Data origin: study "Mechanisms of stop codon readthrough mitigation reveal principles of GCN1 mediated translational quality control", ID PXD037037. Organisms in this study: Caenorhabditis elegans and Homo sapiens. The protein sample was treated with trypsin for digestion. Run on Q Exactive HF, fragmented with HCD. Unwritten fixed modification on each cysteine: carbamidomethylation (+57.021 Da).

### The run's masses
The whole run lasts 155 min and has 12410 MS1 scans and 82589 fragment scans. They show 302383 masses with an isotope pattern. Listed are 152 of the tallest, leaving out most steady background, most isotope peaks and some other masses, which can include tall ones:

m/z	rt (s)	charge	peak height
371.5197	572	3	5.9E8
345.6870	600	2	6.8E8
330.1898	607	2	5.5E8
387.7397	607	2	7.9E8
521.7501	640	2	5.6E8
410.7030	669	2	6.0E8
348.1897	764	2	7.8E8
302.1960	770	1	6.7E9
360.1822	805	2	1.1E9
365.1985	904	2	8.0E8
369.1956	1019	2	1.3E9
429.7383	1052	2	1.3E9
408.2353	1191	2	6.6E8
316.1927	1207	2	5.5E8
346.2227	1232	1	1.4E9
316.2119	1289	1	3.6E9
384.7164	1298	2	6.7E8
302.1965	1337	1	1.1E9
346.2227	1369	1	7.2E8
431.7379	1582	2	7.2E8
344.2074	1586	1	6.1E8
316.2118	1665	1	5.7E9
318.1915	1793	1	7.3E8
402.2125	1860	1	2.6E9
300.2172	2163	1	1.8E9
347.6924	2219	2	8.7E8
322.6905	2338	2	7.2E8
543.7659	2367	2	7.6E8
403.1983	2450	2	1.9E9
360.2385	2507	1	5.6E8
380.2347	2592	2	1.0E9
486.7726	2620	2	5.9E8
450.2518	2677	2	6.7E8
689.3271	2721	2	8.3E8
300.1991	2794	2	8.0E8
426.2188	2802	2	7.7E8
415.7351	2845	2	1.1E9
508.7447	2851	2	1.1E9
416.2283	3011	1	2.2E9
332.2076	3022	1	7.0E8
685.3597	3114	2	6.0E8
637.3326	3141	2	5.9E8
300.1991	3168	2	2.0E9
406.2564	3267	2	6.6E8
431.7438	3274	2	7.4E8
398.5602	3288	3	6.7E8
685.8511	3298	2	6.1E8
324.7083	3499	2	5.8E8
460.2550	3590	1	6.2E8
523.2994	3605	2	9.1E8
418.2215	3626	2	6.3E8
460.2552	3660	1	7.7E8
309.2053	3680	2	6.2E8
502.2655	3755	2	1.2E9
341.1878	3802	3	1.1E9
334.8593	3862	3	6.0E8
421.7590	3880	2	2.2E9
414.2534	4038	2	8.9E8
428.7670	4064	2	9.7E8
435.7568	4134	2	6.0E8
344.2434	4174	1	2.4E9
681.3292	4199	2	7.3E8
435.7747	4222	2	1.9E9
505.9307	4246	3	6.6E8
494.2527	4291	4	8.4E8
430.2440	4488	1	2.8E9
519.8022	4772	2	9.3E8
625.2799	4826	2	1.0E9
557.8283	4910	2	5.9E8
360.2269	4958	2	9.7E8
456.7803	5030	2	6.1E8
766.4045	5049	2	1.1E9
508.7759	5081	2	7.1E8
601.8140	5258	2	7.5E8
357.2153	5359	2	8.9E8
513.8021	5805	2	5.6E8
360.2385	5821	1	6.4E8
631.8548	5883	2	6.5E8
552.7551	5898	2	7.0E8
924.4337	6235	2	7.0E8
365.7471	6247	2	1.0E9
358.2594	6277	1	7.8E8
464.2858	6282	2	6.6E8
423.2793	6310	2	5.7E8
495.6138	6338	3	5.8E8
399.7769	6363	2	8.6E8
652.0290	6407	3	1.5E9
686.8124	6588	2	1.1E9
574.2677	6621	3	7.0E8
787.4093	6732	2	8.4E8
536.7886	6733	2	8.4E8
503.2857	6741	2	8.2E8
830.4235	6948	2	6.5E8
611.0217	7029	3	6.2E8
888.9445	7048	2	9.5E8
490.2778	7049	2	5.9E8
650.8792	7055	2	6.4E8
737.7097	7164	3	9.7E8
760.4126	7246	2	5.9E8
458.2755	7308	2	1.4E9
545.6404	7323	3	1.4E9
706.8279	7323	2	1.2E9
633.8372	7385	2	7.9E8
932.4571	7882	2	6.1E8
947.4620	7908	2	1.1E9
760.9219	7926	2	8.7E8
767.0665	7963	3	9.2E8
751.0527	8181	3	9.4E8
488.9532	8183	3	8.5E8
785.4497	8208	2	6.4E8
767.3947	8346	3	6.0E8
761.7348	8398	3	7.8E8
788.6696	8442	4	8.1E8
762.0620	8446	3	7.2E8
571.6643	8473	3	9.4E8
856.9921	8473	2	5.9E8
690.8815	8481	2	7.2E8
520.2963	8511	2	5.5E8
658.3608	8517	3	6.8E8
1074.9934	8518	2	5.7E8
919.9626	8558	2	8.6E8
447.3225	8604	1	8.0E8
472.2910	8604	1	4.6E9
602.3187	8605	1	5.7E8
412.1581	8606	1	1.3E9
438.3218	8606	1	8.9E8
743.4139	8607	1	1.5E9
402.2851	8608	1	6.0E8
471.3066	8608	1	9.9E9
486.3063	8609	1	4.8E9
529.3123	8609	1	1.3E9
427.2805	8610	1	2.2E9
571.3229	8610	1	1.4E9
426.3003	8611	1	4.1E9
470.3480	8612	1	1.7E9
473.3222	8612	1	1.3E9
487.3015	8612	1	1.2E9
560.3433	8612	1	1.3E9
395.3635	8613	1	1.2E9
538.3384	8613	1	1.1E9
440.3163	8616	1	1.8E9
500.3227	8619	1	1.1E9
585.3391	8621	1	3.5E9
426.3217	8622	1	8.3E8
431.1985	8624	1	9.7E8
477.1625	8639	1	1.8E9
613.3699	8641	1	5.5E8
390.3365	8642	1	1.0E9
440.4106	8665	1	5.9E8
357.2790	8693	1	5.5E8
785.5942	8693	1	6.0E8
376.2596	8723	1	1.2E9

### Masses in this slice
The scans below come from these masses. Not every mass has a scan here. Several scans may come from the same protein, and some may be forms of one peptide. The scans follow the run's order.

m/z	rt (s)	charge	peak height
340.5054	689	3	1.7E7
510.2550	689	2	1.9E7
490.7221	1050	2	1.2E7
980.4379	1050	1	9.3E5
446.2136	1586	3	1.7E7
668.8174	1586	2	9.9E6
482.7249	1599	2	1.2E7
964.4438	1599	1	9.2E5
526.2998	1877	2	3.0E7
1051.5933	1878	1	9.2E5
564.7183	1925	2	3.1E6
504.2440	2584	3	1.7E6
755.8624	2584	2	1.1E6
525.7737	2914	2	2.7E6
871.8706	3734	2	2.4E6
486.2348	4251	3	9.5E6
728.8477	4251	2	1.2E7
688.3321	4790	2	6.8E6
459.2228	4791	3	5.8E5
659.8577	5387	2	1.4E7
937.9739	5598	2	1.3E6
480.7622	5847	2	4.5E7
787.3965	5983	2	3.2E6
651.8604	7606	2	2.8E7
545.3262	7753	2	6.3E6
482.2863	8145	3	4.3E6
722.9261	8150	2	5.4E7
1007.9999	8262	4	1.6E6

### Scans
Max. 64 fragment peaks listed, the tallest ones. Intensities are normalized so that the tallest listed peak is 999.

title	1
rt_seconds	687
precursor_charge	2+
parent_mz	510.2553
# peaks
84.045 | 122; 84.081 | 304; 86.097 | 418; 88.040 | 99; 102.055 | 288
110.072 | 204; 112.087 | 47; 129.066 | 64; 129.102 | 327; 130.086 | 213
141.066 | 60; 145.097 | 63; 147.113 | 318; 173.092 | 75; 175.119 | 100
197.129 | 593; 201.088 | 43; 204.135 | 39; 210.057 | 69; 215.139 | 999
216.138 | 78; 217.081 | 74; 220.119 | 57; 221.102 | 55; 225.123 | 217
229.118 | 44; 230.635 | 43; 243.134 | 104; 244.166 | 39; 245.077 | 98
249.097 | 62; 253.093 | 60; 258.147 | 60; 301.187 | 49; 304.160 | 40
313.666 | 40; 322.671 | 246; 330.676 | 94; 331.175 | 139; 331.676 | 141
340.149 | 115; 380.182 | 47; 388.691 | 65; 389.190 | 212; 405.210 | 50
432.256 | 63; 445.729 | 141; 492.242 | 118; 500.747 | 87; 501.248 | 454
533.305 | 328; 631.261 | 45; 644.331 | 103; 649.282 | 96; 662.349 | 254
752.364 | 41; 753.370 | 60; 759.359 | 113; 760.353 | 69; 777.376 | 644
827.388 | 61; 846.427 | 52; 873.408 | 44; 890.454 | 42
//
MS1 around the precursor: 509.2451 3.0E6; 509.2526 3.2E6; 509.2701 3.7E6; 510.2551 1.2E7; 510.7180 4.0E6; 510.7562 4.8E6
Assigned peaks: 147.113 (y1 +K), 432.256 (y3 +RE), 533.305 (y4 +T), 662.349 (y5 +E), 331.676 (y5++), 777.376 (y6 +D), 389.190 (y6++), 890.454 (y7 +L), 445.729 (y7++), 243.134 (b2 +EL), 873.408 (b7), 129.102 (y1-H2O), 130.086 (y1-NH3), 258.147 (y2-H2O), 644.331 (y5-H2O), 322.671 (y5-H2O++), 759.359 (y6-H2O), 760.353 (y6-NH3), 380.182 (y6-H2O++), 225.123 (b2-H2O), 340.149 (b3-H2O), 102.055 (a1), 215.139 (a2), 501.248 (precursor-H2O++), 217.081 (int. DE-CO), 229.118 (int. LD), 245.077 (int. DE), 84.045 (Imm-E-H2O), 84.081 (Imm-K-NH3), 86.097 (Imm-L/I), 88.040 (Imm-D), 112.087 (Imm-R-NH3)
Suggested sequence: ELDETREK
Estimated confidence: confident
Close rivals: none in contention
Protein: Protein containing ALS2cr12 (ALS2CR12) signature (ddn-1, Q95Q93)

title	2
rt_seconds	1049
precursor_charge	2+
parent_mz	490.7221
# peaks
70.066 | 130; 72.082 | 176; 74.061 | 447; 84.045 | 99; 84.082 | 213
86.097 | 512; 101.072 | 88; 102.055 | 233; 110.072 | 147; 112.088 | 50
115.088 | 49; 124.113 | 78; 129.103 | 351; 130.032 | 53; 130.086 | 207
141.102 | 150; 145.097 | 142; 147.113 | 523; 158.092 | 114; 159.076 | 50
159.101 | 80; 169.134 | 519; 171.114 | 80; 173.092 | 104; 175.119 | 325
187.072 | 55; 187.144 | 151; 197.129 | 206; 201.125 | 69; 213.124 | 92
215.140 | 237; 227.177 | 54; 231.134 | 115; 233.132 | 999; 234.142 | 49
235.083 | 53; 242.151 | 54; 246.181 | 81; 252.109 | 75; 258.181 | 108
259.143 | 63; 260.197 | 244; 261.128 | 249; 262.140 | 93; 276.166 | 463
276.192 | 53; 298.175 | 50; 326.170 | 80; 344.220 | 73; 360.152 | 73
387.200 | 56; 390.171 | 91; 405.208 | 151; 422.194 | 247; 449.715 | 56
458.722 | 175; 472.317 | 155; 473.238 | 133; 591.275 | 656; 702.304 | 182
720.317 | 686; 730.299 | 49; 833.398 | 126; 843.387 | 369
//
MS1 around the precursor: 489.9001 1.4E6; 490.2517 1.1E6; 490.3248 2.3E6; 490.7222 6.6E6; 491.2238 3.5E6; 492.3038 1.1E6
Assigned peaks: 175.119 (y1 +R), 276.166 (y2 +T), 405.208 (y3 +E), 591.275 (y5 +GE), 720.317 (y6 +E), 833.398 (y7 +L), 261.128 (b2 +M(+15.99)L), 390.171 (b3 +E), 158.092 (y1-NH3), 259.143 (y2-NH3), 387.200 (y3-H2O), 702.304 (y6-H2O), 197.129 (b2-CH4SO), 326.170 (b3-CH4SO), 233.132 (a2), 458.722 (precursor-CH4SO++), 74.061 (Imm-T), 84.045 (Imm-E-H2O), 86.097 (Imm-L/I), 102.055 (Imm-E), 112.088 (Imm-R-NH3)
Suggested sequence: M(+15.99)LEGEETR
Estimated confidence: confident
Close rivals: none in contention
Protein: Intermediate filament protein ifb-1 (ifb-1, Q19289)

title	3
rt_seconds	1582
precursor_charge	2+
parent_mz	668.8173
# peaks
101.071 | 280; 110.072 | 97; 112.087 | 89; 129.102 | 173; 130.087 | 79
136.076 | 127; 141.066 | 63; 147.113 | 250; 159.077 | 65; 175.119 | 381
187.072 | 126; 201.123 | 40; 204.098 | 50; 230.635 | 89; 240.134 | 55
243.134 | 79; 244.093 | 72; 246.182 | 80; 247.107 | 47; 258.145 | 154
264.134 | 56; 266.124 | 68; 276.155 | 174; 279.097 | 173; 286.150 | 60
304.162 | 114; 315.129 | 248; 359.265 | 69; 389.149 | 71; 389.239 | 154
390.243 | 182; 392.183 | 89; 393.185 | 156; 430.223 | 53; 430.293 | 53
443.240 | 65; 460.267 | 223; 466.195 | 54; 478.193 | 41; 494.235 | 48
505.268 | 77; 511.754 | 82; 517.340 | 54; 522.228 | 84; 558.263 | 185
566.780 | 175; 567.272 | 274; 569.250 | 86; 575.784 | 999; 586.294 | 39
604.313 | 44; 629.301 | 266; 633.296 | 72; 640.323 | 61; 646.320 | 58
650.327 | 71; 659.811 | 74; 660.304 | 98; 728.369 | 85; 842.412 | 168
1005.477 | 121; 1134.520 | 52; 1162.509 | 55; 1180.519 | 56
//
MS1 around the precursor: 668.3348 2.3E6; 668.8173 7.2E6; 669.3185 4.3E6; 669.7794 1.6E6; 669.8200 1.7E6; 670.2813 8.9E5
Assigned peaks: 175.119 (y1 +R), 304.162 (y2 +E), 460.267 (y3 +R), 430.223 (y7++), 511.754 (y8++ +Y), 575.784 (y9++ +Q), 633.296 (y10++ +D), 187.072 (b2 +AD), 315.129 (b3 +Q), 478.193 (b4 +Y), 1162.509 (b10), 286.150 (y2-H2O), 443.240 (y3-NH3), 558.263 (y4-NH3), 629.301 (y5-NH3), 728.369 (y6-NH3), 842.412 (y7-NH3), 1005.477 (y8-NH3), 566.780 (y9-H2O++), 567.272 (y9-NH3++), 159.077 (a2), 1134.520 (a10), 659.811 (precursor-H2O++), 660.304 (precursor-NH3++), 244.093 (int. DQ), 101.071 (Imm-Q), 112.087 (Imm-R-NH3), 136.076 (Imm-Y)
Suggested sequence: ADQYNVADRER
Estimated confidence: confident
Close rivals: none in contention
Protein: Ig-like domain-containing protein (zig-11, Q9BPN5)

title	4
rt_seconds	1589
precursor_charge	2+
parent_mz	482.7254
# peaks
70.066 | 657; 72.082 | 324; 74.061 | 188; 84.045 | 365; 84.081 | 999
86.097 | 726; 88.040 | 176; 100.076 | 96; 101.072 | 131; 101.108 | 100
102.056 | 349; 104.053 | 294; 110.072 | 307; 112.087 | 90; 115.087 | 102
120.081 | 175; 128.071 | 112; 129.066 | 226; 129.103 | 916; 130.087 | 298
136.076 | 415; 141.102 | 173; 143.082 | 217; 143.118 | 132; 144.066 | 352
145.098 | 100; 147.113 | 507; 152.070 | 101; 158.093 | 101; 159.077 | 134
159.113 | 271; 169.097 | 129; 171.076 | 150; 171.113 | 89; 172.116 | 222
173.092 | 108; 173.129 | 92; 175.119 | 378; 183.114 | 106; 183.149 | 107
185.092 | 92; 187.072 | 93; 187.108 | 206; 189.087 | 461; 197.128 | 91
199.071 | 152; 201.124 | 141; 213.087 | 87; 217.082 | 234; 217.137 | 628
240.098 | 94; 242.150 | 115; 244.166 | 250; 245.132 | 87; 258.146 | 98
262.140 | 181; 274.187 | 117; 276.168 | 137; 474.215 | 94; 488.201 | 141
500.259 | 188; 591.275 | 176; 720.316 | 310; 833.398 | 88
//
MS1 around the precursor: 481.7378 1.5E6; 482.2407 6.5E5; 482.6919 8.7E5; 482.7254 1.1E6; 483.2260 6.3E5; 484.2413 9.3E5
Against scan 2, this peptide measures about 15.99 Da lighter. Recurring here: scan 2's y1, y2, y5, y6 and y7. Shifted by that mass: scan 2's b2 to 245.132.
Assigned peaks: 175.119 (y1 +R), 276.168 (y2 +T), 591.275 (y5 +GEE), 720.316 (y6 +E), 833.398 (y7 +L), 245.132 (b2 +ML), 158.093 (y1-NH3), 217.137 (a2), 474.215 (precursor-NH3++), 74.061 (Imm-T), 84.045 (Imm-E-H2O), 86.097 (Imm-L/I), 102.056 (Imm-E), 104.053 (Imm-M), 112.087 (Imm-R-NH3)
Suggested sequence: MLEGEETR
Estimated confidence: probable
Close rivals: none in contention
Protein: Intermediate filament protein ifb-1 (ifb-1, Q19289)

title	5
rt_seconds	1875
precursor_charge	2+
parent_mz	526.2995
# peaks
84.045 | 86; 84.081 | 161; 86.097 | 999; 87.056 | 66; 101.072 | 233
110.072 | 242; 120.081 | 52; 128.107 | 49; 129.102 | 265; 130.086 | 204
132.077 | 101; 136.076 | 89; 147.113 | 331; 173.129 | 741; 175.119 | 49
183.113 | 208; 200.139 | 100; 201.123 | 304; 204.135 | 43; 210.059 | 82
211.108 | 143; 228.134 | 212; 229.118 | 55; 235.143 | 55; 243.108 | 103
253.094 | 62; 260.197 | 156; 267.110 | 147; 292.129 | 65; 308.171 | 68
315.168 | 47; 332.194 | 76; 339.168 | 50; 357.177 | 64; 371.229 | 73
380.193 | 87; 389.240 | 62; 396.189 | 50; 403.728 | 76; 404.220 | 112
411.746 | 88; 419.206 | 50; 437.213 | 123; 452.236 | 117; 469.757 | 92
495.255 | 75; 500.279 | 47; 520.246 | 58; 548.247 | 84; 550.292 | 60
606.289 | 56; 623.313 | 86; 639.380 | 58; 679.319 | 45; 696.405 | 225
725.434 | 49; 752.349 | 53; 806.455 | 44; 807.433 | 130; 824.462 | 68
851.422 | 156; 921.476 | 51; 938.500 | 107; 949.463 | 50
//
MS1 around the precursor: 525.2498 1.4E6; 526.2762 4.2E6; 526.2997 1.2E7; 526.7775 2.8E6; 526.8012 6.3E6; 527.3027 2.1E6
Assigned peaks: 147.113 (y1 +K), 260.197 (y2 +I), 389.240 (y3 +E), 639.380 (y5 +IH), 696.405 (y6 +G), 824.462 (y7 +Q), 938.500 (y8 +N), 469.757 (y8++), 228.134 (b2 +LN), 129.102 (y1-H2O), 130.086 (y1-NH3), 371.229 (y3-H2O), 806.455 (y7-H2O), 807.433 (y7-NH3), 403.728 (y7-H2O++), 404.220 (y7-NH3++), 921.476 (y8-NH3), 211.108 (b2-NH3), 339.168 (b3-NH3), 396.189 (b4-NH3), 200.139 (a2), 243.108 (int. NQ), 267.110 (int. HE), 308.171 (int. GIH), 380.193 (int. IHE), 437.213 (int. GIHE), 84.045 (Imm-E-H2O), 84.081 (Imm-K-NH3), 86.097 (Imm-L/I), 87.056 (Imm-N), 101.072 (Imm-Q), 110.072 (Imm-H)
Suggested sequence: LNQGIHEIK
Estimated confidence: confident
Close rivals: none in contention
Protein: Protein containing ALS2cr12 (ALS2CR12) signature (ddn-1, Q95Q93)
Likely also present: TVVEQYQGK/2 at m/z 526.28, with 201.123 (b2), 204.135 (y2), 332.194 (y3), 495.255 (y4), 623.313 (y5), 851.422 (y7)

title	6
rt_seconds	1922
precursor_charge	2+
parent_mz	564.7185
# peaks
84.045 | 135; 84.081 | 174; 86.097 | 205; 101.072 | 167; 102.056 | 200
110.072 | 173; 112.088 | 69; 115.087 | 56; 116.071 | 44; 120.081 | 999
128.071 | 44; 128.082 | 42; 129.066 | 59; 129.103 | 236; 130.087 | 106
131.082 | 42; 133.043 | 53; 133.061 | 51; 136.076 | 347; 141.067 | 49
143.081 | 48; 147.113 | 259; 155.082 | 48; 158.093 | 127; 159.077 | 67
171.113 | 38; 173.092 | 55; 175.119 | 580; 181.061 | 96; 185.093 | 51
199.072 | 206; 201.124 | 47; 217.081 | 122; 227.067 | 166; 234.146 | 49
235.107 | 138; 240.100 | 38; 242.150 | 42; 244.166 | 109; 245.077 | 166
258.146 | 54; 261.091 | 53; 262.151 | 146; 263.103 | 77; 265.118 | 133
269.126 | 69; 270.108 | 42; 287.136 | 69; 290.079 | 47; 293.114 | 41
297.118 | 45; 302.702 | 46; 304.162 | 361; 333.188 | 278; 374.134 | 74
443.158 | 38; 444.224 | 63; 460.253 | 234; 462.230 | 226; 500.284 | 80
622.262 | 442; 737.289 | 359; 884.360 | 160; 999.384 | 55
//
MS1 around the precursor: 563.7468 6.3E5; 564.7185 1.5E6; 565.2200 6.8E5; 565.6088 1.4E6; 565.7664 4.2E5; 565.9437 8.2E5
Assigned peaks: 175.119 (y1 +R), 262.151 (y2 +S), 333.188 (y3 +A), 462.230 (y4 +E), 622.262 (y5 +C), 737.289 (y6 +D), 884.360 (y7 +F), 999.384 (y8 +D), 245.077 (b2 +ED), 158.093 (y1-NH3), 444.224 (y4-H2O), 227.067 (b2-H2O), 374.134 (b3-H2O), 102.056 (a1), 217.081 (a2), 131.082 (int. AS-CO), 141.067 (int. AS-H2O), 159.077 (int. AS), 235.107 (int. DF-CO), 263.103 (int. DF), 290.079 (int. CE), 84.045 (Imm-E-H2O), 112.088 (Imm-R-NH3), 120.081 (Imm-F), 133.043 (Imm-C(cam))
Suggested sequence: EDFDCEASR
Estimated confidence: confident
Close rivals: none in contention
Protein: Calponin-homology (CH) domain-containing protein (cpn-4, O44727)

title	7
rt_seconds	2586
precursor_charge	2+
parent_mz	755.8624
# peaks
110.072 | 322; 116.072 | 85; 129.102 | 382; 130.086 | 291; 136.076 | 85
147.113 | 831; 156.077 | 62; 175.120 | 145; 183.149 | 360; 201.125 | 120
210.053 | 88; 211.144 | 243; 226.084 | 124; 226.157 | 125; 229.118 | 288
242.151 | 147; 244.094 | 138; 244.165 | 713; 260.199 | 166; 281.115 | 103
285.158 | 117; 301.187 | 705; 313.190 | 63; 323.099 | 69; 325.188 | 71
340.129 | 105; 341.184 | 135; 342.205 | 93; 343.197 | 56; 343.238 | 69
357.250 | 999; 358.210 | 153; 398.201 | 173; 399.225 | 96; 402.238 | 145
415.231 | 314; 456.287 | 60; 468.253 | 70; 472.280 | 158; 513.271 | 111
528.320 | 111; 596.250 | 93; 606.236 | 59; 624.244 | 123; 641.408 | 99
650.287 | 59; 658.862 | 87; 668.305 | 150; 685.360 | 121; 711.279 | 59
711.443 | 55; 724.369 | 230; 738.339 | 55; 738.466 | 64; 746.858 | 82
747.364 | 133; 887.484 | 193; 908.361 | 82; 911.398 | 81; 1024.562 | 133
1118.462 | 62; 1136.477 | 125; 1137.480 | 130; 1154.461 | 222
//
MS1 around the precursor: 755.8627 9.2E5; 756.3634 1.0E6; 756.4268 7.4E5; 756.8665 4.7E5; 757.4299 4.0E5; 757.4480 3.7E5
Assigned peaks: 147.113 (y1 +K), 260.199 (y2 +I), 357.250 (y3 +P), 472.280 (y4 +D), 887.484 (y8), 1024.562 (y9 +H), 244.094 (b2 +EN), 624.244 (b5 +NEH), 711.279 (b6 +S), 1154.461 (b10), 129.102 (y1-H2O), 130.086 (y1-NH3), 226.084 (b2-H2O), 340.129 (b3-H2O), 606.236 (b5-H2O), 908.361 (b8-H2O), 1136.477 (b10-H2O), 596.250 (a5), 746.858 (precursor-H2O++), 747.364 (precursor-NH3++), 110.072 (Imm-H), 1137.480 (b10-H2O iso1)
Suggested sequence: ENNEHSNTLDPIK
Estimated confidence: confident
Close rivals: none in contention
Protein: WD_REPEATS_REGION domain-containing protein (npp-23, Q17872)

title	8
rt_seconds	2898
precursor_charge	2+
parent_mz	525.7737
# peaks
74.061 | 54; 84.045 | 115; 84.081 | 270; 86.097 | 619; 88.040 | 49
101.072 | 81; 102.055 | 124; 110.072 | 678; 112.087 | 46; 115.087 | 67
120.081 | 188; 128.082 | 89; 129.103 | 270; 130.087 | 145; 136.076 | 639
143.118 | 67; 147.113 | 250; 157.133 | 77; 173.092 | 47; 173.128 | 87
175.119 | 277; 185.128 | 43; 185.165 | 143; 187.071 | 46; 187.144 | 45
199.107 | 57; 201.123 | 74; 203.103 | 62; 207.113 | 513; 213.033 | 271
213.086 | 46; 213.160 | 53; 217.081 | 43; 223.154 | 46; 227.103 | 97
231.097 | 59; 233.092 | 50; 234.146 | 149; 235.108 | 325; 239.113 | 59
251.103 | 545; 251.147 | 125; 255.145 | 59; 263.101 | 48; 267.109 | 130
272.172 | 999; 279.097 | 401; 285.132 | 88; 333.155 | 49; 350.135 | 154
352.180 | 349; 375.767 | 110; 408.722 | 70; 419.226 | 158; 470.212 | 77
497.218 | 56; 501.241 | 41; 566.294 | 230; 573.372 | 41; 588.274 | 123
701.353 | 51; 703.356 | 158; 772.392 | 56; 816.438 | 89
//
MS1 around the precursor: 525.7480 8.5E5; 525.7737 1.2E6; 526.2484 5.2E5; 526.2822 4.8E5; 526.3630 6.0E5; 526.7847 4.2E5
Assigned peaks: 147.113 (y1 +K), 234.146 (y2 +S), 419.226 (y4 +GQ), 566.294 (y5 +F), 703.356 (y6 +H), 352.180 (y6++), 816.438 (y7 +L), 408.722 (y7++), 235.108 (b2 +AY), 129.103 (y1-H2O), 130.087 (y1-NH3), 207.113 (a2), 285.132 (int. HF), 333.155 (int. FGQ), 470.212 (int. HFGQ), 84.045 (Imm-Q-NH3), 84.081 (Imm-K-NH3), 86.097 (Imm-L/I), 101.072 (Imm-Q), 110.072 (Imm-H), 120.081 (Imm-F), 136.076 (Imm-Y)
Suggested sequence: AYLHFGQSK
Estimated confidence: confident
Close rivals: none in contention
Protein: Ig-like domain-containing protein (zig-11, Q9BPN5)

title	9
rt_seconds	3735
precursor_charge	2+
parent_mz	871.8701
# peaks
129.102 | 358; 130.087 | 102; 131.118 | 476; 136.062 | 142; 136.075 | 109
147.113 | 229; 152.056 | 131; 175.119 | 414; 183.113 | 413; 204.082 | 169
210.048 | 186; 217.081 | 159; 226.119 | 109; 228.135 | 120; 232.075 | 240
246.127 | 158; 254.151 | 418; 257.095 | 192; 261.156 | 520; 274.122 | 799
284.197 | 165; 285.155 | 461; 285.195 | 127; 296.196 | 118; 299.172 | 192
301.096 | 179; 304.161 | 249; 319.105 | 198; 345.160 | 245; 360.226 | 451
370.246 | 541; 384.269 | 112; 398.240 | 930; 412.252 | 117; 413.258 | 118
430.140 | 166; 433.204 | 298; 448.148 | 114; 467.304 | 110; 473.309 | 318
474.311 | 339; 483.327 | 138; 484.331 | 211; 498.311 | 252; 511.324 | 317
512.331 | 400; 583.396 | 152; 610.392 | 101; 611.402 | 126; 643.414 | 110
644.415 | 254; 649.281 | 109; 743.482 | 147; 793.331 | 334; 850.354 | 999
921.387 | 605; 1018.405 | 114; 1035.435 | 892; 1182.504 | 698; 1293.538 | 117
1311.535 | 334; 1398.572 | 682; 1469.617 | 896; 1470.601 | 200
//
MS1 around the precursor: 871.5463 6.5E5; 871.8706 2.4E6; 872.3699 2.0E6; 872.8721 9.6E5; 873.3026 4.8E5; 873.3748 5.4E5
Assigned peaks: 175.119 (y1 +R), 304.161 (y2 +E), 433.204 (y3 +E), 649.281 (y5 +TD), 793.331 (y7 +GS), 850.354 (y8 +G), 921.387 (y9 +A), 1035.435 (y10 +N), 1182.504 (y11 +F), 1311.535 (y12 +E), 1398.572 (y13 +S), 1469.617 (y14 +A), 274.122 (b2 +IC), 345.160 (b3 +A), 1018.405 (y10-NH3), 1293.538 (y12-H2O), 246.127 (a2), 204.082 (int. CA-CO), 217.081 (int. SE), 232.075 (int. CA), 301.096 (int. CAS-H2O), 319.105 (int. CAS), 448.148 (int. CASE)
Suggested sequence: ICASEFNAGGSTDEER
Estimated confidence: confident
Close rivals: none in contention
Protein: Protein containing ALS2cr12 (ALS2CR12) signature (ddn-1, Q95Q93)

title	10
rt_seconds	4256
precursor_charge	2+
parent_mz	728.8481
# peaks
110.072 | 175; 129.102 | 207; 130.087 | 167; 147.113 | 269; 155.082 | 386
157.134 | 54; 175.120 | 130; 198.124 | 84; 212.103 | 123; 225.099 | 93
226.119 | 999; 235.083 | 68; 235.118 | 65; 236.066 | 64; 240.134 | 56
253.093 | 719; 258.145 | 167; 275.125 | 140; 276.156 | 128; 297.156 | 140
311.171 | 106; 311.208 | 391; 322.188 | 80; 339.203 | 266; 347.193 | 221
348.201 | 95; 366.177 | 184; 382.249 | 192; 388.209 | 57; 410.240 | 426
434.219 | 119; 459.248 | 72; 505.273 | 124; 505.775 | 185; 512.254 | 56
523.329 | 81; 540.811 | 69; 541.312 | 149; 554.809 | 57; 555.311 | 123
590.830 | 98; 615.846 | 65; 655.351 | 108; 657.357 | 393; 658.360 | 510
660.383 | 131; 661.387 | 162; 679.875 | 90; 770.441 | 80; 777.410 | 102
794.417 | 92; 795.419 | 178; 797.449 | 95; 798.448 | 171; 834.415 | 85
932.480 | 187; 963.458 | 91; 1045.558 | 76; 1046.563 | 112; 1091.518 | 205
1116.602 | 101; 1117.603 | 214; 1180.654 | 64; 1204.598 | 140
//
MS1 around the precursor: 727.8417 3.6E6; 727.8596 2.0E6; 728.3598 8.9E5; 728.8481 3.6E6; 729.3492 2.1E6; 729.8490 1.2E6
Assigned peaks: 175.120 (y1 +R), 434.219 (y3 +QM), 834.415 (y7), 963.458 (y8 +E), 1091.518 (y9 +Q), 1204.598 (y10 +I), 253.093 (b2 +DH), 366.177 (b3 +I), 235.083 (b2-H2O), 225.099 (a2), 110.072 (Imm-H)
Suggested sequence: DHIQETLADQMR
Estimated confidence: confident
Close rivals: none in contention
Protein: Protein containing ALS2cr12 (ALS2CR12) signature (ddn-1, Q95Q93)

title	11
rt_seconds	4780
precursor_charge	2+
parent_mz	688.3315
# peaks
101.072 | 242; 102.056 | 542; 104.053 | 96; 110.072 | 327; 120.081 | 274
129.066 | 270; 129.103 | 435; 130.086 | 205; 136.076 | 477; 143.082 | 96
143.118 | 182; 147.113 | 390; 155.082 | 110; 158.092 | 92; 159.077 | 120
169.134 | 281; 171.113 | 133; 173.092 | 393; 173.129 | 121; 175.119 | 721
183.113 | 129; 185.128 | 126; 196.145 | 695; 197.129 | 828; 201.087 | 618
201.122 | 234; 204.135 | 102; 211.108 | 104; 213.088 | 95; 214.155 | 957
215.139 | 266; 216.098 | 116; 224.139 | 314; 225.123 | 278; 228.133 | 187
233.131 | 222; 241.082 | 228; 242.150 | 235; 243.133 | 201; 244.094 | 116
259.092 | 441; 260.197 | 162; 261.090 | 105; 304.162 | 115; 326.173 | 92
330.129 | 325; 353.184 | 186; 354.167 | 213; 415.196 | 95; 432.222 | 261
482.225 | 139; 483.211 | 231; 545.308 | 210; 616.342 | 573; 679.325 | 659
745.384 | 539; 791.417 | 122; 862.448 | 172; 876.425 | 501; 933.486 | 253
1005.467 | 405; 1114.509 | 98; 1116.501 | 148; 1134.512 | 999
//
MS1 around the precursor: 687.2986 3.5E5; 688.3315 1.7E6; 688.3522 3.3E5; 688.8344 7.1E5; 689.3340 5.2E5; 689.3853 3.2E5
Assigned peaks: 175.119 (y1 +R), 304.162 (y2 +E), 432.222 (y3 +Q), 545.308 (y4 +L), 616.342 (y5 +A), 745.384 (y6 +E), 876.425 (y7 +M), 1005.467 (y8 +E), 1134.512 (y9 +E), 242.150 (b2 +QI), 158.092 (y1-NH3), 415.196 (y3-NH3), 1116.501 (y9-H2O), 224.139 (b2-H2O), 225.123 (b2-NH3), 353.184 (b3-H2O), 354.167 (b3-NH3), 482.225 (b4-H2O), 483.211 (b4-NH3), 101.072 (a1), 214.155 (a2), 679.325 (precursor-H2O++), 173.092 (int. EA-CO), 185.128 (int. AL), 201.087 (int. EA), 215.139 (int. IE-CO), 241.082 (int. EE-H2O), 243.133 (int. IE), 259.092 (int. EE), 261.090 (int. EM), 102.056 (Imm-E), 104.053 (Imm-M)
Suggested sequence: QIEEMEALQER
Estimated confidence: confident
Close rivals: none in contention
Protein: Protein containing ALS2cr12 (ALS2CR12) signature (ddn-1, Q95Q93)

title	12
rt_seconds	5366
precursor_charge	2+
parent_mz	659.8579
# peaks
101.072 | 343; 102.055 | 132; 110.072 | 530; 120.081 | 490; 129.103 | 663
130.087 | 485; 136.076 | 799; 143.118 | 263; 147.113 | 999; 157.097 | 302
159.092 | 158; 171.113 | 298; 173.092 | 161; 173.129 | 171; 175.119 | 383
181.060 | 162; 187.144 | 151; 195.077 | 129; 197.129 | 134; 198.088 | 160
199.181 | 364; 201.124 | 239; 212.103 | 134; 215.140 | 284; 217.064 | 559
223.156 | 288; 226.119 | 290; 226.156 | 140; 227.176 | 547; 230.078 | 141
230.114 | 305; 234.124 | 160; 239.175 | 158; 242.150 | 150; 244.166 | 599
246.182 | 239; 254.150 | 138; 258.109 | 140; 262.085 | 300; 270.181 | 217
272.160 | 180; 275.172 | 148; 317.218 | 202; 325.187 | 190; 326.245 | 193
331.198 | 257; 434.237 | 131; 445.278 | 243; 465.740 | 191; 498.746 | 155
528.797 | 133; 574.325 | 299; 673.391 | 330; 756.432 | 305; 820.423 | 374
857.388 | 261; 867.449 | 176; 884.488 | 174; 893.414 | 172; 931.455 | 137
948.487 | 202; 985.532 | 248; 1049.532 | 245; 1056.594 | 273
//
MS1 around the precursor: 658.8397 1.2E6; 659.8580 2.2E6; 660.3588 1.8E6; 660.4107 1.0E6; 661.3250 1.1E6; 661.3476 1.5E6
Assigned peaks: 147.113 (y1 +K), 246.182 (y2 +V), 317.218 (y3 +A), 445.278 (y4 +Q), 574.325 (y5 +E), 673.391 (y6 +V), 820.423 (y7 +M(+15.99)), 948.487 (y8 +Q), 1049.532 (y9 +T), 157.097 (b2 +VG), 270.181 (b3 +L), 130.087 (y1-NH3), 756.432 (y7-CH4SO), 884.488 (y8-CH4SO), 931.455 (y8-NH3), 465.740 (y8-H2O++), 985.532 (y9-CH4SO), 129.103 (a2), 254.150 (int. GLT-H2O), 272.160 (int. GLT), 101.072 (Imm-Q), 102.055 (Imm-E)
Suggested sequence: VGLTQM(+15.99)VEQAVK
Estimated confidence: confident
Close rivals: none in contention
Protein: Intermediate filament protein ifb-1 (ifb-1, Q19289)

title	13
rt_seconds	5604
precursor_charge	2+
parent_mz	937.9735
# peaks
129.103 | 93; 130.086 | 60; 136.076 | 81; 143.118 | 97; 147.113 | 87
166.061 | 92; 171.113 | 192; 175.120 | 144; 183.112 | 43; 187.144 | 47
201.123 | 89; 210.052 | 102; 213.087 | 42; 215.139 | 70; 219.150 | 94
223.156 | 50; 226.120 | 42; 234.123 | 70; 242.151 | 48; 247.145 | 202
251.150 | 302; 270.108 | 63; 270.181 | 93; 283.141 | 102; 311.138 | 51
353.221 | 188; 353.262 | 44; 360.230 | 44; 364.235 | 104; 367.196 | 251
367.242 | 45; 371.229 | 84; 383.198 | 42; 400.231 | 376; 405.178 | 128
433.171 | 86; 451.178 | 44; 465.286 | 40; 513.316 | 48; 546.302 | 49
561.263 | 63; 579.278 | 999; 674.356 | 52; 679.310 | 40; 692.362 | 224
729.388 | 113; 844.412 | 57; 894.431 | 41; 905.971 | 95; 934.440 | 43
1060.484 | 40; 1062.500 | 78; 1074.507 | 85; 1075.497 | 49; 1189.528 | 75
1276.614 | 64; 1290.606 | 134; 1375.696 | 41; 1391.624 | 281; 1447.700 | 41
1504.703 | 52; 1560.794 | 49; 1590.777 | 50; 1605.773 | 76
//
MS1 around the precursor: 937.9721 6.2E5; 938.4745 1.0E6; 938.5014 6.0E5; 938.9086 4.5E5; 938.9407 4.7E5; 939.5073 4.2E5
Assigned peaks: 175.120 (y1 +R), 400.231 (y3 +PQ), 513.316 (y4 +I), 729.388 (y6 +SE), 844.412 (y7 +D), 1074.507 (y9 +TE), 1189.528 (y10 +D), 1290.606 (y11 +T), 1391.624 (y12 +T), 1504.703 (y13 +I), 1605.773 (y14 +T), 171.113 (b2 +AV), 270.181 (b3 +V), 371.229 (b4 +T), 383.198 (y3-NH3), 353.221 (b4-H2O), 143.118 (a2)
Suggested sequence: AVVTITTDTEDSEIPQR
Estimated confidence: confident
Close rivals: none in contention
Protein: WD_REPEATS_REGION domain-containing protein (npp-23, Q17872)

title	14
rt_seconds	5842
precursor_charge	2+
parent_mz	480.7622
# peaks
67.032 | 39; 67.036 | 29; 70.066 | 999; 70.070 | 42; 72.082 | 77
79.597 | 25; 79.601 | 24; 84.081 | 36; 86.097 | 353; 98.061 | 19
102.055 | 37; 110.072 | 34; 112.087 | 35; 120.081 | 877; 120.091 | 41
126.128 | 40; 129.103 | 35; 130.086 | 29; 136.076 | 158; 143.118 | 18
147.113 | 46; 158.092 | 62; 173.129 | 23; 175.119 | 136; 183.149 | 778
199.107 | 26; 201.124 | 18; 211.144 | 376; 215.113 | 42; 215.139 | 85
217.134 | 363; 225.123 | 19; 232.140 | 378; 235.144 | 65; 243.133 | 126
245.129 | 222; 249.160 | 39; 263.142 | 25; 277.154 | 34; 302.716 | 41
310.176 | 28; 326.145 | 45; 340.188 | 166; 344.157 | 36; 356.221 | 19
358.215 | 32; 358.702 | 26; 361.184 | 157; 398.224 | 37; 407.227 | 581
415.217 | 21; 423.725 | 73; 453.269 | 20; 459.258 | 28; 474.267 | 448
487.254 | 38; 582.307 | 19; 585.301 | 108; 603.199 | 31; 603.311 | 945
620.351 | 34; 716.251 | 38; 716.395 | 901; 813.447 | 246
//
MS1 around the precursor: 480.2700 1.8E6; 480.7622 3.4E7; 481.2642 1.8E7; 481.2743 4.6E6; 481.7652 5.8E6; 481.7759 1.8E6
Assigned peaks: 175.119 (y1 +R), 232.140 (y2 +G), 361.184 (y3 +E), 474.267 (y4 +I), 603.311 (y5 +E), 716.395 (y6 +L), 358.702 (y6++), 813.447 (y7 +P), 407.227 (y7++), 245.129 (b2 +FP), 358.215 (b3 +L), 487.254 (b4 +E), 158.092 (y1-NH3), 215.113 (y2-NH3), 344.157 (y3-NH3), 585.301 (y5-H2O), 398.224 (y7-H2O++), 217.134 (a2), 459.258 (a4), 183.149 (int. PL-CO), 211.144 (int. PL), 215.139 (int. LE-CO), 225.123 (int. LE-H2O), 243.133 (int. LE), 340.188 (int. PLE), 356.221 (int. LEI), 453.269 (int. PLEI), 70.066 (Imm-P), 86.097 (Imm-L/I), 102.055 (Imm-E), 112.087 (Imm-R-NH3), 120.081 (Imm-F)
Suggested sequence: FPLEIEGR
Estimated confidence: confident
Close rivals: none in contention
Protein: Ig-like domain-containing protein (zig-11, Q9BPN5)

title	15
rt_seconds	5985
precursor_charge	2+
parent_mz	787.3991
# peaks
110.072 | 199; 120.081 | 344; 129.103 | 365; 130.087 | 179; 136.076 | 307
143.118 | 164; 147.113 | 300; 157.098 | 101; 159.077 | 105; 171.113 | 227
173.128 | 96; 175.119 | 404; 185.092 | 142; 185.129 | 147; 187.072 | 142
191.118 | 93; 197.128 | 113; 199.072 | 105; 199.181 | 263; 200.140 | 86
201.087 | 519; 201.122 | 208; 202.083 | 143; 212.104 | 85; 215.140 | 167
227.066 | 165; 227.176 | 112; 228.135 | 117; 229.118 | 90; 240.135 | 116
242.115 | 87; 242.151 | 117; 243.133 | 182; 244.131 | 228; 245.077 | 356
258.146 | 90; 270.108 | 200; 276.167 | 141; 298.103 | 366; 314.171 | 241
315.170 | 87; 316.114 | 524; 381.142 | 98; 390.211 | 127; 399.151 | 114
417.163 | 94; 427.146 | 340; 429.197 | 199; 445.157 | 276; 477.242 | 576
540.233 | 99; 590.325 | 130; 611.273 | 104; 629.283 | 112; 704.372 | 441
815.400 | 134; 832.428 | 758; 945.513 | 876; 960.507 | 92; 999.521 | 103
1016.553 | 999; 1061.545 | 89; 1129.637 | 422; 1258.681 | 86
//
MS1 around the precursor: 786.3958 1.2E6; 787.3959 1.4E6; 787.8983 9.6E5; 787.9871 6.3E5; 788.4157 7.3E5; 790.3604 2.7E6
Assigned peaks: 175.119 (y1 +R), 276.167 (y2 +T), 390.211 (y3 +N), 477.242 (y4 +S), 590.325 (y5 +I), 704.372 (y6 +N), 832.428 (y7 +Q), 945.513 (y8 +L), 1016.553 (y9 +A), 1129.637 (y10 +L), 1258.681 (y11 +E), 245.077 (b2 +ED), 316.114 (b3 +A), 445.157 (b4 +E), 629.283 (b6 +LA), 815.400 (y7-NH3), 999.521 (y9-NH3), 227.066 (b2-H2O), 298.103 (b3-H2O), 427.146 (b4-H2O), 540.233 (b5-H2O), 611.273 (b6-H2O), 417.163 (a4), 159.077 (int. DA-CO), 173.128 (int. IS-CO), 185.129 (int. LA), 187.072 (int. DA), 200.140 (int. NI-CO), 201.087 (int. AE), 201.122 (int. IS), 202.083 (int. SN), 215.140 (int. EL-CO), 228.135 (int. NI), 242.151 (int. LQ), 243.133 (int. EL), 314.171 (int. AEL), 429.197 (int. DAEL)
Suggested sequence: EDAELALQNISNTR
Estimated confidence: confident
Close rivals: none in contention
Protein: Nuclear cap-binding protein subunit 2 (ncbp-2, Q93594)

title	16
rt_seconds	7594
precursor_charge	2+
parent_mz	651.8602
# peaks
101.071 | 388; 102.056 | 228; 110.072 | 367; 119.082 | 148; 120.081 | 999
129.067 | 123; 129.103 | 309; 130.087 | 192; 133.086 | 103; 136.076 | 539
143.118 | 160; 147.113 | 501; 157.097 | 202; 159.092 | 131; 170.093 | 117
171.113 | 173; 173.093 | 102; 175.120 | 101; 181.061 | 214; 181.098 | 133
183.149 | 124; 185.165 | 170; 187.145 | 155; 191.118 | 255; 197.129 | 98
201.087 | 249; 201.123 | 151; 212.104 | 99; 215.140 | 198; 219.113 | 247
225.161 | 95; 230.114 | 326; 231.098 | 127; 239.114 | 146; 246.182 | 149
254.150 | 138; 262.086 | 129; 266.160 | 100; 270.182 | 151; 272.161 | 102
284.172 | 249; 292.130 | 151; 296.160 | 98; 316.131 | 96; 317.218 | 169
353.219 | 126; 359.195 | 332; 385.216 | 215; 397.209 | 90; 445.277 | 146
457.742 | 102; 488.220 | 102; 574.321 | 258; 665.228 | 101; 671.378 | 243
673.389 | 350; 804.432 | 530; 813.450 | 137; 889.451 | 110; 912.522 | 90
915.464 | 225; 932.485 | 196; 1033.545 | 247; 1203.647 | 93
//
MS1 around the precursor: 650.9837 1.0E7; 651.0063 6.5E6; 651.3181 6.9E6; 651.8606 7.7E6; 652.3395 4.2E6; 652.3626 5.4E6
Relative to scan 12, this peptide measures about 16.00 Da lighter. Recurring here: scan 12's b2, b3, y1, y2, y3, y4, y5 and y6. Moved by the same mass: that scan's y7 to 804.432, y8 to 932.485, y9 to 1033.545.
Assigned peaks: 147.113 (y1 +K), 246.182 (y2 +V), 317.218 (y3 +A), 445.277 (y4 +Q), 574.321 (y5 +E), 673.389 (y6 +V), 804.432 (y7 +M), 932.485 (y8 +Q), 1033.545 (y9 +T), 1203.647 (y11 +GL), 157.097 (b2 +VG), 270.182 (b3 +L), 130.087 (y1-NH3), 915.464 (y8-NH3), 457.742 (y8-H2O++), 353.219 (b4-H2O), 129.103 (a2), 254.150 (int. GLT-H2O), 272.161 (int. GLT), 488.220 (int. QMVE), 101.071 (Imm-Q), 102.056 (Imm-E)
Suggested sequence: VGLTQMVEQAVK
Estimated confidence: confident
Close rivals: none in contention
Protein: Intermediate filament protein ifb-1 (ifb-1, Q19289)

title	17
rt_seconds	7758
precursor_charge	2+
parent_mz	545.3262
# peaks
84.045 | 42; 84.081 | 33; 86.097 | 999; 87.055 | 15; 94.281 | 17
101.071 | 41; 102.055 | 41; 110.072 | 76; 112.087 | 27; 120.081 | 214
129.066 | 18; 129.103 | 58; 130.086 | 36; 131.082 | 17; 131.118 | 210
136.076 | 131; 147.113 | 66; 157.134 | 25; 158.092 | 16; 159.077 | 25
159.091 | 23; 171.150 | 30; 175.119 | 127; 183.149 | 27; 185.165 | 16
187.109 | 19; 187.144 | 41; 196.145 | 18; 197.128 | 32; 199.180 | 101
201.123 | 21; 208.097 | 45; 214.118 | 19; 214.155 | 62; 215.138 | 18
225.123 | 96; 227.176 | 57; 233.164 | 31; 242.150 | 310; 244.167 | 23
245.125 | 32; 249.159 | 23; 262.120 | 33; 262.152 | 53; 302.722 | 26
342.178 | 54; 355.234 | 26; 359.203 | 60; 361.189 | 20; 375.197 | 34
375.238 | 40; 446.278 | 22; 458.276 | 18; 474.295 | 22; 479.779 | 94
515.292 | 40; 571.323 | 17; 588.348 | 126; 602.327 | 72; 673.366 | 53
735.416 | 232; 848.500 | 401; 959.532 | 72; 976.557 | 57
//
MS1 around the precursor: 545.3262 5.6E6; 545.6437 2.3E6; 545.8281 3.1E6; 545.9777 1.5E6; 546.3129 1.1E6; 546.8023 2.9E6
Assigned peaks: 175.119 (y1 +R), 262.152 (y2 +S), 375.238 (y3 +I), 588.348 (y5 +NV), 735.416 (y6 +F), 848.500 (y7 +L), 976.557 (y8 +Q), 242.150 (b2 +IQ), 355.234 (b3 +L), 158.092 (y1-NH3), 245.125 (y2-NH3), 571.323 (y5-NH3), 359.203 (y6-H2O++), 959.532 (y8-NH3), 479.779 (y8-H2O++), 225.123 (b2-NH3), 214.155 (a2), 201.123 (int. IS), 214.118 (int. NV), 262.120 (int. FN), 361.189 (int. FNV), 84.045 (Imm-Q-NH3), 86.097 (Imm-L/I), 87.055 (Imm-N), 101.071 (Imm-Q), 112.087 (Imm-R-NH3), 120.081 (Imm-F)
Suggested sequence: IQLFNVISR
Estimated confidence: confident
Close rivals: none in contention
Protein: Protein containing ALS2cr12 (ALS2CR12) signature (ddn-1, Q95Q93)

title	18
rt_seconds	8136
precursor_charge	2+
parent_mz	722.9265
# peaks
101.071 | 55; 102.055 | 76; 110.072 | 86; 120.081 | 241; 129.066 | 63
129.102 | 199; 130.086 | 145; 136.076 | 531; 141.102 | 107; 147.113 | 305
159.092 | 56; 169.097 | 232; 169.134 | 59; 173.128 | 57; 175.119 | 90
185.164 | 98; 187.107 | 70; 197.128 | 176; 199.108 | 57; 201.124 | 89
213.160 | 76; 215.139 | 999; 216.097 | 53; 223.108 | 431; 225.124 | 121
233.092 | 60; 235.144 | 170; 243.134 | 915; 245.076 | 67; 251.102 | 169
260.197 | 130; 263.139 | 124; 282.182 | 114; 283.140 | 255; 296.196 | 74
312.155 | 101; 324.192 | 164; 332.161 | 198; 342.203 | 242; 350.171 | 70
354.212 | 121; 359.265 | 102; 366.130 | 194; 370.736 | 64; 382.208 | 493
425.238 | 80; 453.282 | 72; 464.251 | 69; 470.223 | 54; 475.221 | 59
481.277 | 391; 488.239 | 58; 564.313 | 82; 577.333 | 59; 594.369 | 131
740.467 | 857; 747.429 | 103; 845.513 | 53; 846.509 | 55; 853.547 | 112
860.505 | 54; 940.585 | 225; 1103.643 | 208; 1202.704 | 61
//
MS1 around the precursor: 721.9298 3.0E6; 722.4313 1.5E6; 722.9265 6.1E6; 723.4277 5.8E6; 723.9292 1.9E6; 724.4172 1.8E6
Assigned peaks: 147.113 (y1 +K), 260.197 (y2 +I), 359.265 (y3 +V), 740.467 (y7), 370.736 (y7++), 853.547 (y8 +I), 940.585 (y9 +S), 1103.643 (y10 +Y), 243.134 (b2 +EI), 342.203 (b3 +V), 129.102 (y1-H2O), 130.086 (y1-NH3), 225.124 (b2-H2O), 324.192 (b3-H2O), 102.055 (a1), 215.139 (a2), 141.102 (int. PA-CO), 169.097 (int. PA), 173.128 (int. SI-CO), 185.164 (int. IV-CO), 201.124 (int. SI), 213.160 (int. IV), 223.108 (int. YS-CO), 233.092 (int. YS-H2O), 235.144 (int. VY-CO), 251.102 (int. YS), 263.139 (int. VY), 282.182 (int. IPA), 283.140 (int. PAN), 332.161 (int. VYS-H2O), 350.171 (int. VYS), 382.208 (int. PANV), 481.277 (int. PANVV), 136.076 (Imm-Y)
Suggested sequence: EIVYSIPANVVIK
Estimated confidence: confident
Close rivals: none in contention
Protein: Intermediate filament protein ifb-1 (ifb-1, Q19289)

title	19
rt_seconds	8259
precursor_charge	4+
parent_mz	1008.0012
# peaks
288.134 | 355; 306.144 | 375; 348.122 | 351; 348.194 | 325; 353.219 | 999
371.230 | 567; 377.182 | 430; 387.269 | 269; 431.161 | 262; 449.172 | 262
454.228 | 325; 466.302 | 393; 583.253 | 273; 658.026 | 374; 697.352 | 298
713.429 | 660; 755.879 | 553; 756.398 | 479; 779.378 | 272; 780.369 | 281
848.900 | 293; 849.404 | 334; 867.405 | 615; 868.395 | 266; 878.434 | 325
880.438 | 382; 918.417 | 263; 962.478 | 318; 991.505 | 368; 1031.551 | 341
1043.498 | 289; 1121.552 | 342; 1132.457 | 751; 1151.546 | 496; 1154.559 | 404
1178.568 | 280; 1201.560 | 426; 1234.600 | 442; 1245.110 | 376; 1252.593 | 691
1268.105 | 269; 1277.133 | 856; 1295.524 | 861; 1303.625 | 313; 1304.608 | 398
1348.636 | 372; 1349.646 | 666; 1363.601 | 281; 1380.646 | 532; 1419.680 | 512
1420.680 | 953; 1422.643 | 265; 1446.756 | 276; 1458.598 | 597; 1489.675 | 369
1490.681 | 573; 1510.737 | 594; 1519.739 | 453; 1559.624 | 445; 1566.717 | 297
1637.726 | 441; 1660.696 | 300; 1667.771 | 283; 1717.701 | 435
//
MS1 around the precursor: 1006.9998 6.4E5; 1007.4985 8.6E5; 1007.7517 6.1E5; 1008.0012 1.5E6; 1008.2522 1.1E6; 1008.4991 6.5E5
Assigned peaks: 697.352 (y6), 1201.560 (y10), 1510.737 (y13 +PLV), 755.879 (y13++), 1277.133 (y23++), 371.230 (b4), 1446.756 (y13-CH4SO), 962.478 (y18-H2O++), 1268.105 (y23-H2O++), 353.219 (b4-H2O), 466.302 (b5-H2O)
Suggested sequence: AVVTITTDTEDSEIPQRTEVGSSTPLVDEIM(+15.99)QHADVK with an M+1 precursor
Estimated confidence: possible
Close rivals: none in contention
Protein: WD_REPEATS_REGION domain-containing protein (npp-23, Q17872), if the peptide is right

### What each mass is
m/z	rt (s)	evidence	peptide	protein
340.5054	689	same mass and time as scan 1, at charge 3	ELDETREK	ddn-1
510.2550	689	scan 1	ELDETREK	ddn-1
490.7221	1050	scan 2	M(+15.99)LEGEETR	ifb-1
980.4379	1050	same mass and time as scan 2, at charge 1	M(+15.99)LEGEETR	ifb-1
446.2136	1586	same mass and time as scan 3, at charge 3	ADQYNVADRER	zig-11
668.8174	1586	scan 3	ADQYNVADRER	zig-11
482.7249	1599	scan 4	MLEGEETR	ifb-1
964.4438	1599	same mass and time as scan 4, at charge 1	MLEGEETR	ifb-1
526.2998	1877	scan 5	LNQGIHEIK	ddn-1
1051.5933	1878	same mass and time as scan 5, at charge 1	LNQGIHEIK	ddn-1
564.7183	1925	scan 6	EDFDCEASR	cpn-4
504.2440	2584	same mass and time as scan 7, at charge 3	ENNEHSNTLDPIK	npp-23
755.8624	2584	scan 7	ENNEHSNTLDPIK	npp-23
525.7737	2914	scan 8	AYLHFGQSK	zig-11
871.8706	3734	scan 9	ICASEFNAGGSTDEER	ddn-1
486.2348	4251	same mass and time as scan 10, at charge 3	DHIQETLADQMR	ddn-1
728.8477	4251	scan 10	DHIQETLADQMR	ddn-1
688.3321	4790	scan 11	QIEEMEALQER	ddn-1
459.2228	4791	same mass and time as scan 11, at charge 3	QIEEMEALQER	ddn-1
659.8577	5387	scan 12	VGLTQM(+15.99)VEQAVK	ifb-1
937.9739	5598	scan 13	AVVTITTDTEDSEIPQR	npp-23
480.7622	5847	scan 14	FPLEIEGR	zig-11
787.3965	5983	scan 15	EDAELALQNISNTR	ncbp-2
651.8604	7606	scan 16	VGLTQMVEQAVK	ifb-1
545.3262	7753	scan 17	IQLFNVISR	ddn-1
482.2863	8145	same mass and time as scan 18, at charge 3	EIVYSIPANVVIK	ifb-1
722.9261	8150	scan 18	EIVYSIPANVVIK	ifb-1
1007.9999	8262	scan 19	AVVTITTDTEDSEIPQRTEVGSSTPLVDEIM(+15.99)QHADVK with an M+1 precursor (uncertain)	npp-23, if the peptide is right

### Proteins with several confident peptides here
- Scans 1, 5, 9, 10, 11 and 17: 6 peptides of Protein containing ALS2cr12 (ALS2CR12) signature (ddn-1, Q95Q93). These scans cover residues 41-48, 67-77, 161-169, 276-291 and 350-370 of its 402 residues.
- Scans 2, 4, 12, 16 and 18: 3 peptides of Intermediate filament protein ifb-1 (ifb-1, Q19289). These scans cover residues 425-444 and 517-529 of its 589 residues.
- Scans 3, 8 and 14: 3 peptides of Ig-like domain-containing protein (zig-11, Q9BPN5). These scans cover residues 98-106, 189-196 and 281-291 of its 304 residues.
- Scans 7 and 13: 2 peptides of WD_REPEATS_REGION domain-containing protein (npp-23, Q17872). These scans cover residues 2-18 and 199-211 of its 371 residues. Scan 19 may belong here too.